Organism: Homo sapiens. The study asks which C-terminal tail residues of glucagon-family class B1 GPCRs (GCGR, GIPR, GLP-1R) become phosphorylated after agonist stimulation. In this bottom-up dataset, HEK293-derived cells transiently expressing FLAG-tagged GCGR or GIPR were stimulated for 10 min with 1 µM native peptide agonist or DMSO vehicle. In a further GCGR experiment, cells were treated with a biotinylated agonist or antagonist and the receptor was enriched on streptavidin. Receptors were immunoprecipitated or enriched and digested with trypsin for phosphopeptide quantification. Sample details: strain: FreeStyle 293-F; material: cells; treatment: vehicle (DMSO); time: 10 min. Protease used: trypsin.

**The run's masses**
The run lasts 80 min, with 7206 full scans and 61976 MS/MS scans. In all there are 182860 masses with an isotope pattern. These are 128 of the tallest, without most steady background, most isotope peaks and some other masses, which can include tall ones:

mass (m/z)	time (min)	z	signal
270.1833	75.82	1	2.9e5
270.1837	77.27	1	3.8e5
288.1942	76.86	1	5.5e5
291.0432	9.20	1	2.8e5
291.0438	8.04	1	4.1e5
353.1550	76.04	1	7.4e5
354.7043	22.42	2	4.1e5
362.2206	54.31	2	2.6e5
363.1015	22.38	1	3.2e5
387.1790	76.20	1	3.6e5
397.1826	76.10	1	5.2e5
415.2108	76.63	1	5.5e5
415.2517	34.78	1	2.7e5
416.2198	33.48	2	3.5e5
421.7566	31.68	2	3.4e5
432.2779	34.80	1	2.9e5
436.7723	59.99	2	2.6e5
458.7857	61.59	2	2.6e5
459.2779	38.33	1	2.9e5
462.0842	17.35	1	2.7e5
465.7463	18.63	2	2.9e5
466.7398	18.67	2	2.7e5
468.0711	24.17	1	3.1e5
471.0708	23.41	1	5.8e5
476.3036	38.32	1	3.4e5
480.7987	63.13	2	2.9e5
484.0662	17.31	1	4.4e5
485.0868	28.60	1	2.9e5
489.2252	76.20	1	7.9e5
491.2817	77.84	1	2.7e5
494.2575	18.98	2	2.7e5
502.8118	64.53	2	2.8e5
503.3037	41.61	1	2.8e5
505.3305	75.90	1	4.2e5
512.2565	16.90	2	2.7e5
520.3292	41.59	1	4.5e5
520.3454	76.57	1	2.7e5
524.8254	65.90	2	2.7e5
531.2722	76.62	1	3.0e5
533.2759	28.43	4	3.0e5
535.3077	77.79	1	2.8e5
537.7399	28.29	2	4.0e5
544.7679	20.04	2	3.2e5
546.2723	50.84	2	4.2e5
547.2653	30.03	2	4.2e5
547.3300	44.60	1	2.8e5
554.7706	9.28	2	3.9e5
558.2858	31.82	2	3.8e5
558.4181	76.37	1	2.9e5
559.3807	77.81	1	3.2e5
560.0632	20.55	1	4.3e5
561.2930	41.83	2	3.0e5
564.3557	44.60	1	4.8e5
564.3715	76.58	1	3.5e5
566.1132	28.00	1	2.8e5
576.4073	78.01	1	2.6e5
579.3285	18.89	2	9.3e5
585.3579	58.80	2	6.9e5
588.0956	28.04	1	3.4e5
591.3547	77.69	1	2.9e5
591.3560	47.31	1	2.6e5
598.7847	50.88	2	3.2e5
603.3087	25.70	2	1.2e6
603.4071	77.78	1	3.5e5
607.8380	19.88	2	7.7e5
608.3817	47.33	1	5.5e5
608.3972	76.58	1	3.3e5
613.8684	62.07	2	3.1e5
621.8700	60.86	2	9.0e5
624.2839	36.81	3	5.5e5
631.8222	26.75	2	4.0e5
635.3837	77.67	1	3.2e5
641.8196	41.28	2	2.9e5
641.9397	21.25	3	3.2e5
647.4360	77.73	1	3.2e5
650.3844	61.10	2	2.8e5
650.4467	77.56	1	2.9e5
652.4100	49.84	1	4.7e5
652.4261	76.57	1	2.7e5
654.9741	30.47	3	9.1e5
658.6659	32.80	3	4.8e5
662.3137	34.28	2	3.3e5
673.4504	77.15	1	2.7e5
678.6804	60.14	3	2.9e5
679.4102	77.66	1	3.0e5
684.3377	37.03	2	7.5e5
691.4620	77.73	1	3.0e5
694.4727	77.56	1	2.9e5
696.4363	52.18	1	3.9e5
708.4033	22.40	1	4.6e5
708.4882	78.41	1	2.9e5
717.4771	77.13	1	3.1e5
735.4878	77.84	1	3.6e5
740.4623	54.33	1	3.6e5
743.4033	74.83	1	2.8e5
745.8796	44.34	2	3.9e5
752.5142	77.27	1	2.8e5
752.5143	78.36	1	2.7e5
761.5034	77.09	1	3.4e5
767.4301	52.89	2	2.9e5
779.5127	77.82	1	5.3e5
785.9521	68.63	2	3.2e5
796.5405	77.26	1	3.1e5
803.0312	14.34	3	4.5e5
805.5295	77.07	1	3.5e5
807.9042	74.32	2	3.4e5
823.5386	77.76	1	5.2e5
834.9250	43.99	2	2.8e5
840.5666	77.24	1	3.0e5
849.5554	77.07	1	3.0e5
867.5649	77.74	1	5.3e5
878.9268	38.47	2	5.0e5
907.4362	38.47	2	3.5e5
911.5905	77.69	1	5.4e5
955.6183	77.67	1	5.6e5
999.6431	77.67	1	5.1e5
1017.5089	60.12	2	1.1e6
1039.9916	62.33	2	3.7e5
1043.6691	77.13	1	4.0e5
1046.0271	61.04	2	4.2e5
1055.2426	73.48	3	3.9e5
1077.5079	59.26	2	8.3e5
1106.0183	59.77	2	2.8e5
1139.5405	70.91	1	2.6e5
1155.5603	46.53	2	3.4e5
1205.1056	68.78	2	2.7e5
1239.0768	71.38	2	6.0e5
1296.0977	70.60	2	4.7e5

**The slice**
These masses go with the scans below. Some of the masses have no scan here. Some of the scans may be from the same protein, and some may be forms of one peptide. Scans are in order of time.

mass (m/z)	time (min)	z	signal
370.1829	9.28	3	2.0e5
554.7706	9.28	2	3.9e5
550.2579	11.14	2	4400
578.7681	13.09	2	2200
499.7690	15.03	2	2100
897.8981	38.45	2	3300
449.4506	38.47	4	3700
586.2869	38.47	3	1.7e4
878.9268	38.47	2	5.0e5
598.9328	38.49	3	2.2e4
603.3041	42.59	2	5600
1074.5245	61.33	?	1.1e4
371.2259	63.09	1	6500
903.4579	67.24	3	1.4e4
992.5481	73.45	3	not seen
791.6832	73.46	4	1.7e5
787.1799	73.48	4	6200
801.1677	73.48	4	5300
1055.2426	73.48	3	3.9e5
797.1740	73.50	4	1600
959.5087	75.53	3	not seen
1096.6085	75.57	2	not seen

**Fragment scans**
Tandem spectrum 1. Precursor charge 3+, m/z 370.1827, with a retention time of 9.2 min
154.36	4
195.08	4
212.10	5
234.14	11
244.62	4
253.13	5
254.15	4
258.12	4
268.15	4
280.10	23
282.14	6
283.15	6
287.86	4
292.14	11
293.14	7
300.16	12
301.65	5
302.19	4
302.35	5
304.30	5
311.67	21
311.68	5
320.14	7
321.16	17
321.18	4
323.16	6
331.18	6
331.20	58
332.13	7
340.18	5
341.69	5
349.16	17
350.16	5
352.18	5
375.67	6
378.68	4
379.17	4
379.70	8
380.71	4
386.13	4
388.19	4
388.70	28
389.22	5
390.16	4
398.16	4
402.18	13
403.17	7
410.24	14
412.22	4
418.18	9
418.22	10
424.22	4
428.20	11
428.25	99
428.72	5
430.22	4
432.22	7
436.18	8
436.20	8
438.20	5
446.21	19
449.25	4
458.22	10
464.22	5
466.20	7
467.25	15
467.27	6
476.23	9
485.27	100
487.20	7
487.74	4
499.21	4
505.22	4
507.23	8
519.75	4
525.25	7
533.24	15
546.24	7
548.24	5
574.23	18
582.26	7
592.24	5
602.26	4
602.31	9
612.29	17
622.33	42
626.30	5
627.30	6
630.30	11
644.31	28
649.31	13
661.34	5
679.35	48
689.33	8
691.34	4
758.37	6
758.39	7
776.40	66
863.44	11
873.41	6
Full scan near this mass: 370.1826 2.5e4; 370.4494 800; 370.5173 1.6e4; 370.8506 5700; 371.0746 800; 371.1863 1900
Assigned peaks: 234.14 (y2); 331.20 (y3); 428.25 (y4); 485.27 (y5); 622.33 (y6); 311.67 (y6(2+)); 679.35 (y7); 340.18 (y7(2+)); 776.40 (y8); 388.70 (y8(2+)); 863.44 (y9); 432.22 (y9(2+)); 438.20 (b10(2+)); 410.24 (y4-18); 661.34 (y7-18); 758.39 (y8-18); 379.70 (y8-18(2+)); 282.14 (int(PPS)); 292.14 (int(PGH)); 349.16 (int(PGHG)); 379.17 (int(SPGH)); 446.21 (int(PGHGP))
Potential peptides:
  ASSSPGHGPPSK (prob. 0.99)

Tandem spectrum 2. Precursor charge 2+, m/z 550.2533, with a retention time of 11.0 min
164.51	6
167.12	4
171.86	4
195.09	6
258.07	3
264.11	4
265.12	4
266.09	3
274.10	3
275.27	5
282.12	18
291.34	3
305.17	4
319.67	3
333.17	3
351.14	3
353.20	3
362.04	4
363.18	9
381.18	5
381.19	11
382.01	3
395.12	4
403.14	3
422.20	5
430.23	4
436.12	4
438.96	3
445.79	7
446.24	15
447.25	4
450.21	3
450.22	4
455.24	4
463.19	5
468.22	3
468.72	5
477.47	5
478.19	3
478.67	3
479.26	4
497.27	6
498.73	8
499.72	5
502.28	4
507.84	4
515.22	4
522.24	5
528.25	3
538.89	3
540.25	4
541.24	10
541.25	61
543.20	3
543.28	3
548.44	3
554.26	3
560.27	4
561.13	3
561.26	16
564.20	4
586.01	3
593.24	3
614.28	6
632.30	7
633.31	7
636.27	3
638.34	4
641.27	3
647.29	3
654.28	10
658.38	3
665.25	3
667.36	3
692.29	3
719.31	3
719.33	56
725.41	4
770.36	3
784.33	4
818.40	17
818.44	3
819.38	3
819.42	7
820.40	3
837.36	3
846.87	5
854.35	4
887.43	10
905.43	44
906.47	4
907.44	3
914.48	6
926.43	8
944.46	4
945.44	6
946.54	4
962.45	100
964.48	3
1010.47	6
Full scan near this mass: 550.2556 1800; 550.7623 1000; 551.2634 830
Assigned peaks: 446.24 (y4); 561.26 (y5); 632.30 (y6); 719.33 (y7); 818.40 (y8); 905.43 (y9); 962.45 (y10); 195.09 (b2); 282.12 (b3); 381.19 (b4); 468.22 (b5); 654.28 (b7); 854.35 (b9); 614.28 (y6-18); 887.43 (y9-18); 944.46 (y10-18); 945.44 (y10-17); 264.11 (b3-18); 363.18 (b4-18); 450.21 (b5-18); 636.27 (b7-18); 541.25 (precursor-18(2+)); 274.10 (int(SAD)); 403.14 (int(SADE))
Potential peptides:
  HGSVSADEAAR (prob. 0.90)

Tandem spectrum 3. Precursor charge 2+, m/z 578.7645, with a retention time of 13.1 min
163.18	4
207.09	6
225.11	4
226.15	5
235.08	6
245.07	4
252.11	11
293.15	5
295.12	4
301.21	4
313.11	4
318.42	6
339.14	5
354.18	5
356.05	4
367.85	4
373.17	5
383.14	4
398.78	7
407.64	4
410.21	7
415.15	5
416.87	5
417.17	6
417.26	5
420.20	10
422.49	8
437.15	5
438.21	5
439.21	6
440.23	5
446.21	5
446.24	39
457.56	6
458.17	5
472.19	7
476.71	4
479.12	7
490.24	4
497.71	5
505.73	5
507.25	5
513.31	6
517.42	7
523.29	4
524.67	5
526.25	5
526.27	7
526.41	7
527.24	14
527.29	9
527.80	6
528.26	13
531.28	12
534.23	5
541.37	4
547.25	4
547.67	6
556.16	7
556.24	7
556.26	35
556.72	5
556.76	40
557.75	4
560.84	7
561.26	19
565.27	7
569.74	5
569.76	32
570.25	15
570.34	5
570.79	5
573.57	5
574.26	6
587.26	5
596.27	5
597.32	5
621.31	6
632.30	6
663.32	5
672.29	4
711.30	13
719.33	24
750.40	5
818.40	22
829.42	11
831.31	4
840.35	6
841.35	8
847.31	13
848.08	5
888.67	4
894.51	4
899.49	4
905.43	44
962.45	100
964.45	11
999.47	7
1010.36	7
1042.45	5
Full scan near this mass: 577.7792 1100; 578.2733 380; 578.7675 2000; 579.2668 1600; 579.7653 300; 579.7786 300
Compared with scan 2, this peptide measures about 57.02 Da heavier. The peaks in common include that scan's y4, y5, y6, y7, y8, y9 and y10. Moved by the same mass: scan 2's b2 to 252.11, b3 to 339.14, b4 to 438.21, b7 to 711.30.
Assigned peaks: 446.24 (y4); 561.26 (y5); 632.30 (y6); 719.33 (y7); 818.40 (y8); 905.43 (y9); 962.45 (y10); 252.11 (b2); 339.14 (b3); 438.21 (b4); 596.27 (b6); 711.30 (b7); 840.35 (b8); 420.20 (b4-18); 410.21 (a4); 569.76 (precursor-18(2+)); 570.25 (precursor-17(2+))
Potential peptides:
  H(+57.02)GSVSADEAAR (prob. 0.50)
  (+57.02)-HGSVSADEAAR (prob. 0.40)

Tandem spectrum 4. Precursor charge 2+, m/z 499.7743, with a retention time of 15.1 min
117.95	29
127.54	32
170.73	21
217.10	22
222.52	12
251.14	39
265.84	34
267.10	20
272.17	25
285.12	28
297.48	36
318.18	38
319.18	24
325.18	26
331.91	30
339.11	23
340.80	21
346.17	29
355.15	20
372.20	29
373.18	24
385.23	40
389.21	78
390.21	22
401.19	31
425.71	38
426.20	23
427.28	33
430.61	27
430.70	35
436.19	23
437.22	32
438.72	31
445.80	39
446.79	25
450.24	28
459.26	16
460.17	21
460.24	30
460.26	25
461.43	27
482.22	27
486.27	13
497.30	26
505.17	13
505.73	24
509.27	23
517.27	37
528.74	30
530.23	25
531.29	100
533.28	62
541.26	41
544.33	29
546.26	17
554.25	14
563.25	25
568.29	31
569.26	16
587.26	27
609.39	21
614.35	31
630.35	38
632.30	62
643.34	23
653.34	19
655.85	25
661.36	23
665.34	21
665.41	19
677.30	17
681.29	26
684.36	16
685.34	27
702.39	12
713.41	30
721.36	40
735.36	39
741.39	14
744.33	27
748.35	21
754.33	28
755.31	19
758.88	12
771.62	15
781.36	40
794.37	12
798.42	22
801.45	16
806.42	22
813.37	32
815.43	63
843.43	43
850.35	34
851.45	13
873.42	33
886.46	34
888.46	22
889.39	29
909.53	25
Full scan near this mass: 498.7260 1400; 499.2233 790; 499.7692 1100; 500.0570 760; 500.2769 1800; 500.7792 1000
Assigned peaks: no ion series assigned
Potential peptides: none found

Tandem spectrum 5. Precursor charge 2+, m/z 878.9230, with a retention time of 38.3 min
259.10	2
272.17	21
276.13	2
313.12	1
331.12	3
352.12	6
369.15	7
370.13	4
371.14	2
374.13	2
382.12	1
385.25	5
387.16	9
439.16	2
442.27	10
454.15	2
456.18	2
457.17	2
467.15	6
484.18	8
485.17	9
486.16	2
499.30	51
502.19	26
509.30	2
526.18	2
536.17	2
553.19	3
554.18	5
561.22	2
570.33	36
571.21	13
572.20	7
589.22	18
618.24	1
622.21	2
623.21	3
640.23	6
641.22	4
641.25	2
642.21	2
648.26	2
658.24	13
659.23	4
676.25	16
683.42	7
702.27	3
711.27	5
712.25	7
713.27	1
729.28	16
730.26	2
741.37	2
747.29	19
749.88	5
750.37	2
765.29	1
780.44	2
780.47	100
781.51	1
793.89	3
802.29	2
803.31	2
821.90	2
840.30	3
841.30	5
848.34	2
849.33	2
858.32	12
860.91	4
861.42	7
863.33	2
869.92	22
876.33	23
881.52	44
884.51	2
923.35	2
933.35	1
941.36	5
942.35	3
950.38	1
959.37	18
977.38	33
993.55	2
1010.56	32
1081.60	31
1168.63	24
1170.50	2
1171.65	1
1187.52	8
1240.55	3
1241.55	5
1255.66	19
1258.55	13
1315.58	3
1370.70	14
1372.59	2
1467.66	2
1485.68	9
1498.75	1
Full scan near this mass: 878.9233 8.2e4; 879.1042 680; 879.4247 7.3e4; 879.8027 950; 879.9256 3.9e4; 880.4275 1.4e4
Assigned peaks: 272.17 (y2); 385.25 (y3); 442.27 (y4); 499.30 (y5); 570.33 (y6); 683.42 (y7); 780.47 (y8); 881.52 (y9); 1010.56 (y10); 1081.60 (y11); 1168.63 (y12); 1255.66 (y13); 1370.70 (y14); 1498.75 (y15); 749.88 (y15(2+)); 821.90 (y17(2+)); 259.10 (b4); 387.16 (b5); 502.19 (b6); 589.22 (b7); 676.25 (b8); 747.29 (b9); 876.33 (b10); 977.38 (b11); 1187.52 (b13); 1258.55 (b14); 1315.58 (b15); 1372.59 (b16); 1485.68 (b17); 369.15 (b5-18); 370.13 (b5-17); 484.18 (b6-18); 571.21 (b7-18); 658.24 (b8-18); 729.28 (b9-18); 730.26 (b9-17); 858.32 (b10-18); 959.37 (b11-18); 1240.55 (b14-18); 1467.66 (b17-18); 561.22 (a7); 848.34 (a10); 869.92 (precursor-18(2+)); 313.12 (int(SQD-18)); 331.12 (int(SQD)); 509.30 (int(PLAGGL)); 1241.55 (b14-18+i)
Potential peptides:
  GGGSQDSSAETPLAGGLPR (prob. 0.99)

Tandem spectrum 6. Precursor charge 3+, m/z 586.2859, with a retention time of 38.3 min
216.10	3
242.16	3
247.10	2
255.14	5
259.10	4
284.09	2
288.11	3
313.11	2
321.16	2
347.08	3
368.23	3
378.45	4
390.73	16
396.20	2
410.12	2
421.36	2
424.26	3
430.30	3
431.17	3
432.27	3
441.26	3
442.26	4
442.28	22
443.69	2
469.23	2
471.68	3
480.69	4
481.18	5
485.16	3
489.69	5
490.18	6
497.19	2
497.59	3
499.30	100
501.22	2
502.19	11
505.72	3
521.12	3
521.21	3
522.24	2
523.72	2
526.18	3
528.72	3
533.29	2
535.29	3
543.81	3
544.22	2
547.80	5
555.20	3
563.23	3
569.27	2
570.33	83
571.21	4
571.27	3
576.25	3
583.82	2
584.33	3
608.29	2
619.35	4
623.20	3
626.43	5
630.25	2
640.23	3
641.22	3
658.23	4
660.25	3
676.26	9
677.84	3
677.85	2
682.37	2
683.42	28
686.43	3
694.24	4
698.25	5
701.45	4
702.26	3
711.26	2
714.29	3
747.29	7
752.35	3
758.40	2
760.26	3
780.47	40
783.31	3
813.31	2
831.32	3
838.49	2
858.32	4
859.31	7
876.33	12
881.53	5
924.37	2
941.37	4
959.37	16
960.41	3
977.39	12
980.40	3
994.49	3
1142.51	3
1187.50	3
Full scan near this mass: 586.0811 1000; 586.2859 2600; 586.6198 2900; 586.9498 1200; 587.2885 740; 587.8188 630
The same neutral mass as scan 5, in a different charge state and at about the same time. Shared peaks include that scan's b11, b13, y4, y5, y6, y7, y8 and y9.
Assigned peaks: 442.28 (y4); 499.30 (y5); 570.33 (y6); 683.42 (y7); 780.47 (y8); 390.73 (y8(2+)); 881.53 (y9); 441.26 (y9(2+)); 259.10 (b4); 502.19 (b6); 676.26 (b8); 747.29 (b9); 876.33 (b10); 977.39 (b11); 1187.50 (b13); 255.14 (y2-17); 368.23 (y3-17); 485.16 (b6-17); 571.21 (b7-18); 658.23 (b8-18); 858.32 (b10-18); 859.31 (b10-17); 959.37 (b11-18); 216.10 (int(SQ))
Potential peptides:
  GGGSQDSSAETPLAGGLPR (prob. 0.99)

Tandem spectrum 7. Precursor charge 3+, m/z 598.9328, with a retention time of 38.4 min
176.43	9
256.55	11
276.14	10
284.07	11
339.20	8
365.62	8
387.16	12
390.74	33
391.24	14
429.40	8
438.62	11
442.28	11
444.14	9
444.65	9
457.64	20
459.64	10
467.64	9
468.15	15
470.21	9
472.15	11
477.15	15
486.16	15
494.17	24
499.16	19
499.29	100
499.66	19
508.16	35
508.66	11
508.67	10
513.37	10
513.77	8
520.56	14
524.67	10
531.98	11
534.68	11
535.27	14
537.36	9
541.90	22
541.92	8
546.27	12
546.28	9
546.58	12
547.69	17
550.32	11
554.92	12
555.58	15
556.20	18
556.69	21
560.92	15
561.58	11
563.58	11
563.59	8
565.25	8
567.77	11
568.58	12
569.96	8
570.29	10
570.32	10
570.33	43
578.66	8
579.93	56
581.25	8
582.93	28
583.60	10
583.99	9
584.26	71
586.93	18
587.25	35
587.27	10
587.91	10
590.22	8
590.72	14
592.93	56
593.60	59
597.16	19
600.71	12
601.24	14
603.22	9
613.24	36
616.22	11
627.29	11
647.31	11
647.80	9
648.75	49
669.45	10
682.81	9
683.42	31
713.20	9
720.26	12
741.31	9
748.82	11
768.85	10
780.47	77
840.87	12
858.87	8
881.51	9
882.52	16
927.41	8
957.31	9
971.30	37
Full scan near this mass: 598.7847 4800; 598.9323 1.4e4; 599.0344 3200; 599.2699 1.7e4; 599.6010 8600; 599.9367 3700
Against scan 6, this peptide measures about 37.94 Da heavier. Recurring here: that scan's y4, y5, y6, y7, y8, y8(2+) and y9.
Assigned peaks: 442.28 (y4); 499.29 (y5); 570.33 (y6); 683.42 (y7); 780.47 (y8); 390.74 (y8(2+)); 881.51 (y9); 647.31 (y13(2+)); 768.85 (y15(2+)); 840.87 (y17(2+)); 560.92 (y17(3+)); 579.93 (y18(3+)); 387.16 (b5); 592.93 (precursor-18(3+)); 339.20 (int(PLAG))
Potential peptides:
  GGGSQDSSAETPLAGGLPR and a calcium ion in place of two protons (+37.947 Da), position not fixed by the fragments (prob. 0.90)

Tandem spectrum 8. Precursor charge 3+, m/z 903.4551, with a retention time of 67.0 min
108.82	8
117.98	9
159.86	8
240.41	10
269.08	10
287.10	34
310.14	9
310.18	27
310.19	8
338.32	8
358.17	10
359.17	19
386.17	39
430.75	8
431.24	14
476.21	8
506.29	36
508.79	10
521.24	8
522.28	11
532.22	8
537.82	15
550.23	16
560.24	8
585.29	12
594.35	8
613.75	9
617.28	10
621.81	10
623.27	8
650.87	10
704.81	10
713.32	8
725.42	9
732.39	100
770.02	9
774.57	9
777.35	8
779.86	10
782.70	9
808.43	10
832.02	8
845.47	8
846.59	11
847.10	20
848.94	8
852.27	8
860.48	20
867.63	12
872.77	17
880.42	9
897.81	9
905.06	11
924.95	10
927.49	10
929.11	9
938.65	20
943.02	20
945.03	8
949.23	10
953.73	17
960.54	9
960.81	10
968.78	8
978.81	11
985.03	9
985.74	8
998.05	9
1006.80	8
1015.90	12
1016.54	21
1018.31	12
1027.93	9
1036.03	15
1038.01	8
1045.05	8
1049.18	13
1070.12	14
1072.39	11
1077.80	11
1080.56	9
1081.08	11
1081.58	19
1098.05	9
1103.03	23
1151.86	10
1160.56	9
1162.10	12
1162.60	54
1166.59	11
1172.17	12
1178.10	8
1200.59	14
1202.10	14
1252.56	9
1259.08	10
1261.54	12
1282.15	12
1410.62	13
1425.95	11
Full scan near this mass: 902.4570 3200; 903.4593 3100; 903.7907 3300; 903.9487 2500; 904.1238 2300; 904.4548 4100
Assigned peaks: 310.18 (y2); 506.29 (y4); 732.39 (y6); 860.48 (y7); 430.75 (y7(2+)); 594.35 (y10(2+)); 845.47 (y14(2+)); 1080.56 (y17(2+)); 1162.10 (y18(2+)); 287.10 (b3); 386.17 (b4); 1261.54 (b10); 704.81 (b11(2+)); 924.95 (b15(2+))
Potential peptides:
  GDNVYEFH(+57.02)LEFLDLVKPEPVYK (prob. 0.60)
  GDNVYE(+57.02)FHLEFLDLVKPEPVYK (prob. 0.10)

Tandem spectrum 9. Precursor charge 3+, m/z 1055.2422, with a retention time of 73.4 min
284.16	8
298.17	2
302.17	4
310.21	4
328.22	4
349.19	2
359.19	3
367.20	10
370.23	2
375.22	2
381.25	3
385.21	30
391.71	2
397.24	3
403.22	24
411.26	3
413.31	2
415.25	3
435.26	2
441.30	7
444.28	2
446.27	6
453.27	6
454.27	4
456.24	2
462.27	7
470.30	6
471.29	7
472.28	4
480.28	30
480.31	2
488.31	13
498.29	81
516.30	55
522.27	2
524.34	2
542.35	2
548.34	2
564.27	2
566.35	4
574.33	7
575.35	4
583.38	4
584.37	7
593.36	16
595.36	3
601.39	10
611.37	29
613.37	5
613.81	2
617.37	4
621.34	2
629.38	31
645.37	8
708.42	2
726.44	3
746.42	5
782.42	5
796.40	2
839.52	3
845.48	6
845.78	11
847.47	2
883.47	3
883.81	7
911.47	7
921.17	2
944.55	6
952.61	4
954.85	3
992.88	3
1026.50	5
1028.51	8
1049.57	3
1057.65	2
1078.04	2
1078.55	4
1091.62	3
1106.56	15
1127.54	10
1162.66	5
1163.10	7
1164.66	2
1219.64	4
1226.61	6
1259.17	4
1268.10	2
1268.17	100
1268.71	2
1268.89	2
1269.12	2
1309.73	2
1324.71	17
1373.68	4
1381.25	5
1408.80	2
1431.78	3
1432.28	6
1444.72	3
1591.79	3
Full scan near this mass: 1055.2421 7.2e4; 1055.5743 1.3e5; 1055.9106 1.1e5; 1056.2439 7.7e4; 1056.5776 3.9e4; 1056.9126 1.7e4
Assigned peaks: 446.27 (y4); 574.33 (y5); 645.37 (y6); 782.42 (y7); 391.71 (y7(2+)); 911.47 (y8); 456.24 (y8(2+)); 1026.50 (y9); 1127.54 (y10); 564.27 (y10(2+)); 1226.61 (y11); 613.81 (y11(2+)); 1373.68 (y12); 1444.72 (y13); 1591.79 (y14); 796.40 (y14(2+)); 1028.51 (y18(2+)); 1078.04 (y19(2+)); 1106.56 (y20(2+)); 1163.10 (y21(2+)); 1219.64 (y22(2+)); 1268.17 (y23(2+)); 1324.71 (y24(2+)); 1381.25 (y25(2+)); 1431.78 (y26(2+)); 954.85 (y26(3+)); 302.17 (b3); 403.22 (b4); 516.30 (b5); 629.38 (b6); 726.44 (b7); 839.52 (b8); 952.61 (b9); 1259.17 (y23-18(2+)); 284.16 (b3-18); 385.21 (b4-18); 498.29 (b5-18); 611.37 (b6-18); 708.42 (b7-18); 375.22 (a4); 488.31 (a5); 601.39 (a6); 1049.57 (precursor-17(3+)); 310.21 (int(LTL-18)); 328.22 (int(LTL)); 381.25 (int(PLLG)); 441.30 (int(LTLI)); 617.37 (int(PLLGVH)); 1078.55 (y19(2+)+i); 1432.28 (y26(2+)+i)
Potential peptides:
  STLTLIPLLGVHEVVFAFVTDEHAQGTLR (prob. 0.99)

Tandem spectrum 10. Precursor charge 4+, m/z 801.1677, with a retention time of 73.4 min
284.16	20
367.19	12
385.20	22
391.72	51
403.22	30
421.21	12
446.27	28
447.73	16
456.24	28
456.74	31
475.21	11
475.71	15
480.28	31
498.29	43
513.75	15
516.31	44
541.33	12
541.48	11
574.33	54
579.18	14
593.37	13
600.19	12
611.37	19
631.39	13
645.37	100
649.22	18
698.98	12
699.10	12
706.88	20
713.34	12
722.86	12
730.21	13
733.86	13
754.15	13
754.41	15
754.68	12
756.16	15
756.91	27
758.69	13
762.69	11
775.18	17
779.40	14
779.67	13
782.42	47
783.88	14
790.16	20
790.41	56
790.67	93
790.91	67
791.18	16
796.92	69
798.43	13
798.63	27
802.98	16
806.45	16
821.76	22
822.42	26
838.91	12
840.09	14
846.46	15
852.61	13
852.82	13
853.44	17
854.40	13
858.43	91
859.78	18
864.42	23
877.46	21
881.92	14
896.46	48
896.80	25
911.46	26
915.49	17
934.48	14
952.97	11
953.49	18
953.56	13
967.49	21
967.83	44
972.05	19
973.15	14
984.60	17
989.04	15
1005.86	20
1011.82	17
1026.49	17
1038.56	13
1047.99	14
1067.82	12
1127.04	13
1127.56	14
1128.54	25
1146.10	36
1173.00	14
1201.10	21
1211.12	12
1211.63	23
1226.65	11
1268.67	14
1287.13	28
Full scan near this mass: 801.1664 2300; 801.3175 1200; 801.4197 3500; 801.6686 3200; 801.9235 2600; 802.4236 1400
Assigned peaks: 446.27 (y4); 574.33 (y5); 645.37 (y6); 782.42 (y7); 391.72 (y7(2+)); 911.46 (y8); 456.24 (y8(2+)); 1026.49 (y9); 513.75 (y9(2+)); 1127.56 (y10); 722.86 (y13(2+)); 1287.13 (y23(2+)); 858.43 (y23(3+)); 967.49 (y26(3+)); 403.22 (b4); 516.31 (b5); 706.88 (b13(2+)); 1146.10 (b21(2+)); 447.73 (y8-17(2+)); 284.16 (b3-18); 385.20 (b4-18); 498.29 (b5-18); 611.37 (b6-18); 796.92 (precursor-17(4+)); 456.74 (y8(2+)+i)
Potential peptides:
  STLTLIPLLGVHEVVFAFVTDEHAQGTLR and a calcium ion in place of two protons (+37.947 Da), position not fixed by the fragments (prob. 0.40)

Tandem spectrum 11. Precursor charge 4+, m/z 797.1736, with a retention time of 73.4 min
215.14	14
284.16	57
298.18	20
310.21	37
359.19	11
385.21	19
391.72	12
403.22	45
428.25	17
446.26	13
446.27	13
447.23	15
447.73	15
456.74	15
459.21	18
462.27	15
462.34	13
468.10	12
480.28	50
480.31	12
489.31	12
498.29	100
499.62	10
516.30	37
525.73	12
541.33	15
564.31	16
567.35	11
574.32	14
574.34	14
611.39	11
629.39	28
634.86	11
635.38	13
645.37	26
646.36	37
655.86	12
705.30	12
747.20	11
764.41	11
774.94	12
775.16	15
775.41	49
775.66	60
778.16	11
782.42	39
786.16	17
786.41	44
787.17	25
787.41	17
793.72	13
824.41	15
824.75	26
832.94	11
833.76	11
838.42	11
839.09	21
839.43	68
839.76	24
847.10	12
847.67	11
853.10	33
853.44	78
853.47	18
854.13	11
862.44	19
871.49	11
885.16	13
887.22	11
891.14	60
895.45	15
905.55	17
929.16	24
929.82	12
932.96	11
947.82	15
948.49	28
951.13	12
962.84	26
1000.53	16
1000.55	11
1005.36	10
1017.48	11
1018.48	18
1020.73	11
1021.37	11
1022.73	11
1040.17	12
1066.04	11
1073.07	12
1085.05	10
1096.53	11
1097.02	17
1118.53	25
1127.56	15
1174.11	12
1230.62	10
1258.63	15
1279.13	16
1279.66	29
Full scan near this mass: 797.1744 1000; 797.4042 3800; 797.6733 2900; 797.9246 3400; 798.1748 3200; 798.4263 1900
Assigned peaks: 446.27 (y4); 574.34 (y5); 645.37 (y6); 782.42 (y7); 391.72 (y7(2+)); 1127.56 (y10); 895.45 (y16(2+)); 1174.11 (y21(2+)); 1230.62 (y22(2+)); 853.10 (y23(3+)); 403.22 (b4); 516.30 (b5); 629.39 (b6); 871.49 (b16(2+)); 764.41 (y7-18); 447.23 (y8-18(2+)); 447.73 (y8-17(2+)); 787.41 (y14-18(2+)); 284.16 (b3-18); 385.21 (b4-18); 498.29 (b5-18); 853.44 (y23(3+)+i)
Potential peptides:
  STLTLIPLLGVHEVVFAFVTDEHAQGTLR and a sodium ion in place of a proton (+21.982 Da), position not fixed by the fragments (prob. 0.40)

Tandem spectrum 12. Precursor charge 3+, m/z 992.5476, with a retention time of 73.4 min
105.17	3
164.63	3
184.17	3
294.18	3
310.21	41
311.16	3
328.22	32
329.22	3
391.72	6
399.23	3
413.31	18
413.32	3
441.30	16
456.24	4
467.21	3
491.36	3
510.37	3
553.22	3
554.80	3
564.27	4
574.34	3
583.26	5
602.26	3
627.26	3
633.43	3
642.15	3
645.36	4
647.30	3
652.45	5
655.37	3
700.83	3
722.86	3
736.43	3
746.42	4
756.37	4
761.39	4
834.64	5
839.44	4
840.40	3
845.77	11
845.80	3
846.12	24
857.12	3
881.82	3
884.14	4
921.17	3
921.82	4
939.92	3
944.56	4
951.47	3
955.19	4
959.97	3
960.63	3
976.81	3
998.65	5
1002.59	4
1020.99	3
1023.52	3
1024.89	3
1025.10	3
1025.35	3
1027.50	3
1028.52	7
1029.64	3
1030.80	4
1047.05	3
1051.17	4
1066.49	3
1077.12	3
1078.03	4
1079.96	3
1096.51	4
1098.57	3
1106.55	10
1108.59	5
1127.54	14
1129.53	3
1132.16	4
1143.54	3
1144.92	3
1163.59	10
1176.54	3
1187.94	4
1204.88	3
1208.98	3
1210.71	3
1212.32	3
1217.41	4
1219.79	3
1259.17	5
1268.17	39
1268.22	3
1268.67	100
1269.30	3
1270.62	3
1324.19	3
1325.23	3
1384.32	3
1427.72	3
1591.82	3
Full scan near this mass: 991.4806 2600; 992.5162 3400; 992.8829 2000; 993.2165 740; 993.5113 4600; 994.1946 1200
Compared with scan 9, the neutral mass is about 188.08 Da lighter. Shared peaks include that scan's y7(2+), y8(2+), y10, y10(2+), y18(2+), y19(2+), y20(2+) and y23(2+). Moved by the same mass: scan 9's b5 to 328.22 (b3 here), b6 to 441.30 (b4 here).
Assigned peaks: 574.34 (y5); 645.36 (y6); 391.72 (y7(2+)); 456.24 (y8(2+)); 1127.54 (y10); 564.27 (y10(2+)); 722.86 (y13(2+)); 959.97 (y17(2+)); 1028.52 (y18(2+)); 1078.03 (y19(2+)); 1106.55 (y20(2+)); 1268.17 (y23(2+)); 921.17 (y25(3+)); 328.22 (b3); 441.30 (b4); 1427.72 (y13-17); 951.47 (y17-17(2+)); 1259.17 (y23-18(2+)); 310.21 (b3-18); 633.43 (b6-18); 413.31 (a4); 1268.67 (y23(2+)+i)
Potential peptides:
  LTLIPLLGVHEVVFAFVTDEHAQGTLR (prob. 0.90)

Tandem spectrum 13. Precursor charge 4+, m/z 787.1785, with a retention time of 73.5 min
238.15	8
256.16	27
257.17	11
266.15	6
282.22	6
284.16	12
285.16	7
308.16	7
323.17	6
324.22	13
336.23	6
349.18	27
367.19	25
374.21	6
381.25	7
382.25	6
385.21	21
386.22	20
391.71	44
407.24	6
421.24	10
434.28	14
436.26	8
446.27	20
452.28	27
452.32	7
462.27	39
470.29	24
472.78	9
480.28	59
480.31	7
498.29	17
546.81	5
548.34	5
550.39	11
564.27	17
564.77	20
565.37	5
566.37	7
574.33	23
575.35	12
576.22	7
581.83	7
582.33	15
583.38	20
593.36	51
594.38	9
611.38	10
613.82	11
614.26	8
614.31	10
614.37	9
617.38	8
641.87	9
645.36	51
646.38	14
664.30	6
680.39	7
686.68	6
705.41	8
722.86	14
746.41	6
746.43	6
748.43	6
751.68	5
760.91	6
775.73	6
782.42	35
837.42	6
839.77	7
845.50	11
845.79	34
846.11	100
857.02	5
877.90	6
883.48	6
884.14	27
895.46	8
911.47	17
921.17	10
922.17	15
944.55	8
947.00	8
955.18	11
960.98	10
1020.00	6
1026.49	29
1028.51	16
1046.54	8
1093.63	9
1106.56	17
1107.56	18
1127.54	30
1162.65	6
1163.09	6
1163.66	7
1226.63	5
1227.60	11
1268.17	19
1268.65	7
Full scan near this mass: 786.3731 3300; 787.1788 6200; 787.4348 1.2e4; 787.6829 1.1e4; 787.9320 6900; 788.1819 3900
Compared with scan 9, this peptide measures about 18.02 Da lighter. Recurring here: that scan's y9, y10, y10(2+), y11(2+), y18(2+), y20(2+), y21(2+) and y23(2+). Shifted by that mass: that scan's b3 to 284.16, b4 to 385.21, b5 to 498.29, b6 to 611.38.
Assigned peaks: 446.27 (y4); 574.33 (y5); 645.36 (y6); 782.42 (y7); 391.71 (y7(2+)); 911.47 (y8); 1026.49 (y9); 1127.54 (y10); 564.27 (y10(2+)); 613.82 (y11(2+)); 722.86 (y13(2+)); 895.46 (y16(2+)); 1028.51 (y18(2+)); 1106.56 (y20(2+)); 1163.09 (y21(2+)); 775.73 (y21(3+)); 1268.17 (y23(2+)); 845.79 (y23(3+)); 883.48 (y24(3+)); 921.17 (y25(3+)); 284.16 (b3); 385.21 (b4); 498.29 (b5); 611.38 (b6); 614.37 (b12(2+)); 837.42 (y15-17(2+)); 1020.00 (y18-17(2+)); 266.15 (b3-18); 367.19 (b4-18); 480.28 (b5-18); 593.36 (b6-18); 256.16 (a3); 583.38 (a6); 324.22 (int(LIP)); 407.24 (int(LGVH)); 617.38 (int(PLLGVH)); 564.77 (y10(2+)+i); 846.11 (y23(3+)+i)
Potential peptides:
  S(-18.01)TLTLIPLLGVHEVVFAFVTDEHAQGTLR (prob. 0.75)
  ST(-18.01)LTLIPLLGVHEVVFAFVTDEHAQGTLR (prob. 0.10)

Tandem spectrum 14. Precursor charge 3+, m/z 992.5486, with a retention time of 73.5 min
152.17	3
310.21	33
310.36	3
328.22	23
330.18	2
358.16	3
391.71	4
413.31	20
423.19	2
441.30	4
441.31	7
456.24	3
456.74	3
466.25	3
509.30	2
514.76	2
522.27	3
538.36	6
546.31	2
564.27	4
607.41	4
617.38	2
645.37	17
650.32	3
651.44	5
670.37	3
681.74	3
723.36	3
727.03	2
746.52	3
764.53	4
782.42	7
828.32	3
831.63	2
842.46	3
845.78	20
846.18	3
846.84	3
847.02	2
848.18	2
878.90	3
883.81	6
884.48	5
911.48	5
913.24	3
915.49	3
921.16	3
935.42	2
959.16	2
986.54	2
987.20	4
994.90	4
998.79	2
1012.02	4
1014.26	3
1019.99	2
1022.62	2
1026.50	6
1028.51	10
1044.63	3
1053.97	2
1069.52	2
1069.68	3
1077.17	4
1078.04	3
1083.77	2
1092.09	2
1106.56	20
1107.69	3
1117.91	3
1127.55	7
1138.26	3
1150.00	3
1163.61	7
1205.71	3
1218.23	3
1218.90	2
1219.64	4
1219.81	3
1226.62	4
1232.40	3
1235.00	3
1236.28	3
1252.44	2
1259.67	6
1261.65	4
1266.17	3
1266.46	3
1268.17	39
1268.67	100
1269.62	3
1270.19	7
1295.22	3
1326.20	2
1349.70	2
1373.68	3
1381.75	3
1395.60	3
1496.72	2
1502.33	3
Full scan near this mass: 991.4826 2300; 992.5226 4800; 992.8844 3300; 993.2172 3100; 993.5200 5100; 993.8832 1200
Same precursor as scan 12 and at about the same time. The peaks in common include that scan's y8(2+), y10, y10(2+), y18(2+), y19(2+), y20(2+), y23(2+) and y25(3+).
Assigned peaks: 645.37 (y6); 782.42 (y7); 391.71 (y7(2+)); 911.48 (y8); 456.24 (y8(2+)); 1026.50 (y9); 1127.55 (y10); 564.27 (y10(2+)); 1226.62 (y11); 1373.68 (y12); 1028.51 (y18(2+)); 1078.04 (y19(2+)); 1106.56 (y20(2+)); 1219.64 (y22(2+)); 1268.17 (y23(2+)); 921.16 (y25(3+)); 328.22 (b3); 441.31 (b4); 538.36 (b5); 651.44 (b6); 764.53 (b7); 1019.99 (y18-17(2+)); 1259.67 (y23-17(2+)); 310.21 (b3-18); 746.52 (b7-18); 413.31 (a4); 986.54 (precursor-18(3+)); 456.74 (y8(2+)+i); 1268.67 (y23(2+)+i)
Potential peptides:
  LTLIPLLGVHEVVFAFVTDEHAQGTLR (prob. 0.99)

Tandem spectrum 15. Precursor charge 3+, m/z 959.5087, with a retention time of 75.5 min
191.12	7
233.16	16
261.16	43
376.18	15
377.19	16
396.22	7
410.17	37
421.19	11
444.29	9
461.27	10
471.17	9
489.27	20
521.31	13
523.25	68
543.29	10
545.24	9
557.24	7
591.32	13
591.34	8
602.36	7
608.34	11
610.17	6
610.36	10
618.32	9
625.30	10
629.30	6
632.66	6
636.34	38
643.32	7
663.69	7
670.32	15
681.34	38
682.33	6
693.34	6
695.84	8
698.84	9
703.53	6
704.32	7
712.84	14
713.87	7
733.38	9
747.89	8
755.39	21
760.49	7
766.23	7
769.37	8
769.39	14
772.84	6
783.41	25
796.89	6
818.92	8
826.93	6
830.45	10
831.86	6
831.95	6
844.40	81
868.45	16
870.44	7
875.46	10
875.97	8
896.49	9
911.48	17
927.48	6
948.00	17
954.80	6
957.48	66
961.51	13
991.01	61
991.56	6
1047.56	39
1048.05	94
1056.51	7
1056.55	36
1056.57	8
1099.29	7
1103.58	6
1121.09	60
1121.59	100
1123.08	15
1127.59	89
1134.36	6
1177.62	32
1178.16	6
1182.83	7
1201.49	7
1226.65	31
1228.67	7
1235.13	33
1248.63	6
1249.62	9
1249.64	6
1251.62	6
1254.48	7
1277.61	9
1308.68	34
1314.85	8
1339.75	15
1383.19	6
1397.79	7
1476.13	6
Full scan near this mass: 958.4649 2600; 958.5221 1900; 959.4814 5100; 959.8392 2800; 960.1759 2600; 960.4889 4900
Assigned peaks: no ion series assigned
Potential peptides: no reliable match

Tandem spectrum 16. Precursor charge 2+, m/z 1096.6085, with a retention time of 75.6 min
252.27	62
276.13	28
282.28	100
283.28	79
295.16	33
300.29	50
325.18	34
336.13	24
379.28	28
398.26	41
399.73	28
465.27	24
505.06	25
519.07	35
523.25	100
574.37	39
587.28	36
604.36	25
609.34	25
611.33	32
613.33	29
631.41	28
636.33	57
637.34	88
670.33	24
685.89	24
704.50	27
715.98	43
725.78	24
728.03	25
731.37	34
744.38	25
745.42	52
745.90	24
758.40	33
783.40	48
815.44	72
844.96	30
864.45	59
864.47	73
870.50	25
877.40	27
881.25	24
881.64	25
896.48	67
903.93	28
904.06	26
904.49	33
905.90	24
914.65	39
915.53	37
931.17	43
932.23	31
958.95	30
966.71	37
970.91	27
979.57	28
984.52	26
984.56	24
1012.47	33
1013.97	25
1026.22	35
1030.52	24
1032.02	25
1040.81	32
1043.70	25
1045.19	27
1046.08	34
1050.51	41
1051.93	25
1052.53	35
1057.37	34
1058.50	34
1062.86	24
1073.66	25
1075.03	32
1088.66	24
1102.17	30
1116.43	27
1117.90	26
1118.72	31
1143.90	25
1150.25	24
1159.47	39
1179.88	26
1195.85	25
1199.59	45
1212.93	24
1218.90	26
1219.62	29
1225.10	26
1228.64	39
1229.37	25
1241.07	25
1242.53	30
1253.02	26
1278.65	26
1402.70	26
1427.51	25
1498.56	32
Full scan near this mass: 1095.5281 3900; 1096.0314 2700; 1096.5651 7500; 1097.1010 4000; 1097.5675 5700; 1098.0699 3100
Assigned peaks: 295.16 (y2); 465.27 (y4); 523.25 (b4); 636.33 (b5); 783.40 (b6); 896.48 (b7); 1402.70 (b12); 1052.53 (b9-18); 1199.59 (b10-18)
Potential peptides:
  LFFDLFLSSFQGLLVAVLY (prob. 0.85)

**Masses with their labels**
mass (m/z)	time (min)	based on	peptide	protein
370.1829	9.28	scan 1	ASSSPGHGPPSK	GCGR
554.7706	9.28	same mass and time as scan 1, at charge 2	ASSSPGHGPPSK	GCGR
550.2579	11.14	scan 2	HGSVSADEAAR	CLN6
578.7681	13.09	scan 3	H(+57.02)GSVSADEAAR (site uncertain)	CLN6
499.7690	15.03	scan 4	not assigned	-
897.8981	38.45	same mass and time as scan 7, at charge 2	GGGSQDSSAETPLAGGLPR with a calcium ion in place of two protons (+37.947 Da) (unlocalised)	GCGR
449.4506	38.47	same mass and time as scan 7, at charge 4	GGGSQDSSAETPLAGGLPR, carrying a calcium ion in place of two protons (+37.947 Da) at an undetermined site	GCGR
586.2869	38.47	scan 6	GGGSQDSSAETPLAGGLPR	GCGR
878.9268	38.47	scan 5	GGGSQDSSAETPLAGGLPR	GCGR
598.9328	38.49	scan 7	GGGSQDSSAETPLAGGLPR, carrying a calcium ion in place of two protons (+37.947 Da) at an undetermined site	GCGR
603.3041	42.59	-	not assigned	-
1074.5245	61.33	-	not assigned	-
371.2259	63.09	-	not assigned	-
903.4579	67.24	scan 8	GDNVYEFH(+57.02)LEFLDLVKPEPVYK (uncertain)	HACD3, if the peptide is right
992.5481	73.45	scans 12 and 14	LTLIPLLGVHEVVFAFVTDEHAQGTLR	GCGR
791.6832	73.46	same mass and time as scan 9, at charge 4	STLTLIPLLGVHEVVFAFVTDEHAQGTLR	GCGR
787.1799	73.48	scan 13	S(-18.01)TLTLIPLLGVHEVVFAFVTDEHAQGTLR (site uncertain)	GCGR
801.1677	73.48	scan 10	STLTLIPLLGVHEVVFAFVTDEHAQGTLR with a calcium ion in place of two protons (+37.947 Da); the site is not settled (only a guess)	GCGR, if the peptide is right
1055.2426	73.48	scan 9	STLTLIPLLGVHEVVFAFVTDEHAQGTLR	GCGR
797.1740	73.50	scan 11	STLTLIPLLGVHEVVFAFVTDEHAQGTLR + a sodium ion in place of a proton (+21.982 Da) (site open) (only a guess)	GCGR, if the peptide is right
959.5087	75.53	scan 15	not assigned	-
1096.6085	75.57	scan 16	LFFDLFLSSFQGLLVAVLY	GCGR

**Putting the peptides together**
- Scans 1, 5, 6, 7, 9, 12, 13, 14 and 16: 5 peptides of Glucagon receptor (GCGR, P47871). These scans cover residues 350-378, 382-400, 435-446 and 453-471 of its 477 residues. Scans 10 and 11 may belong here too.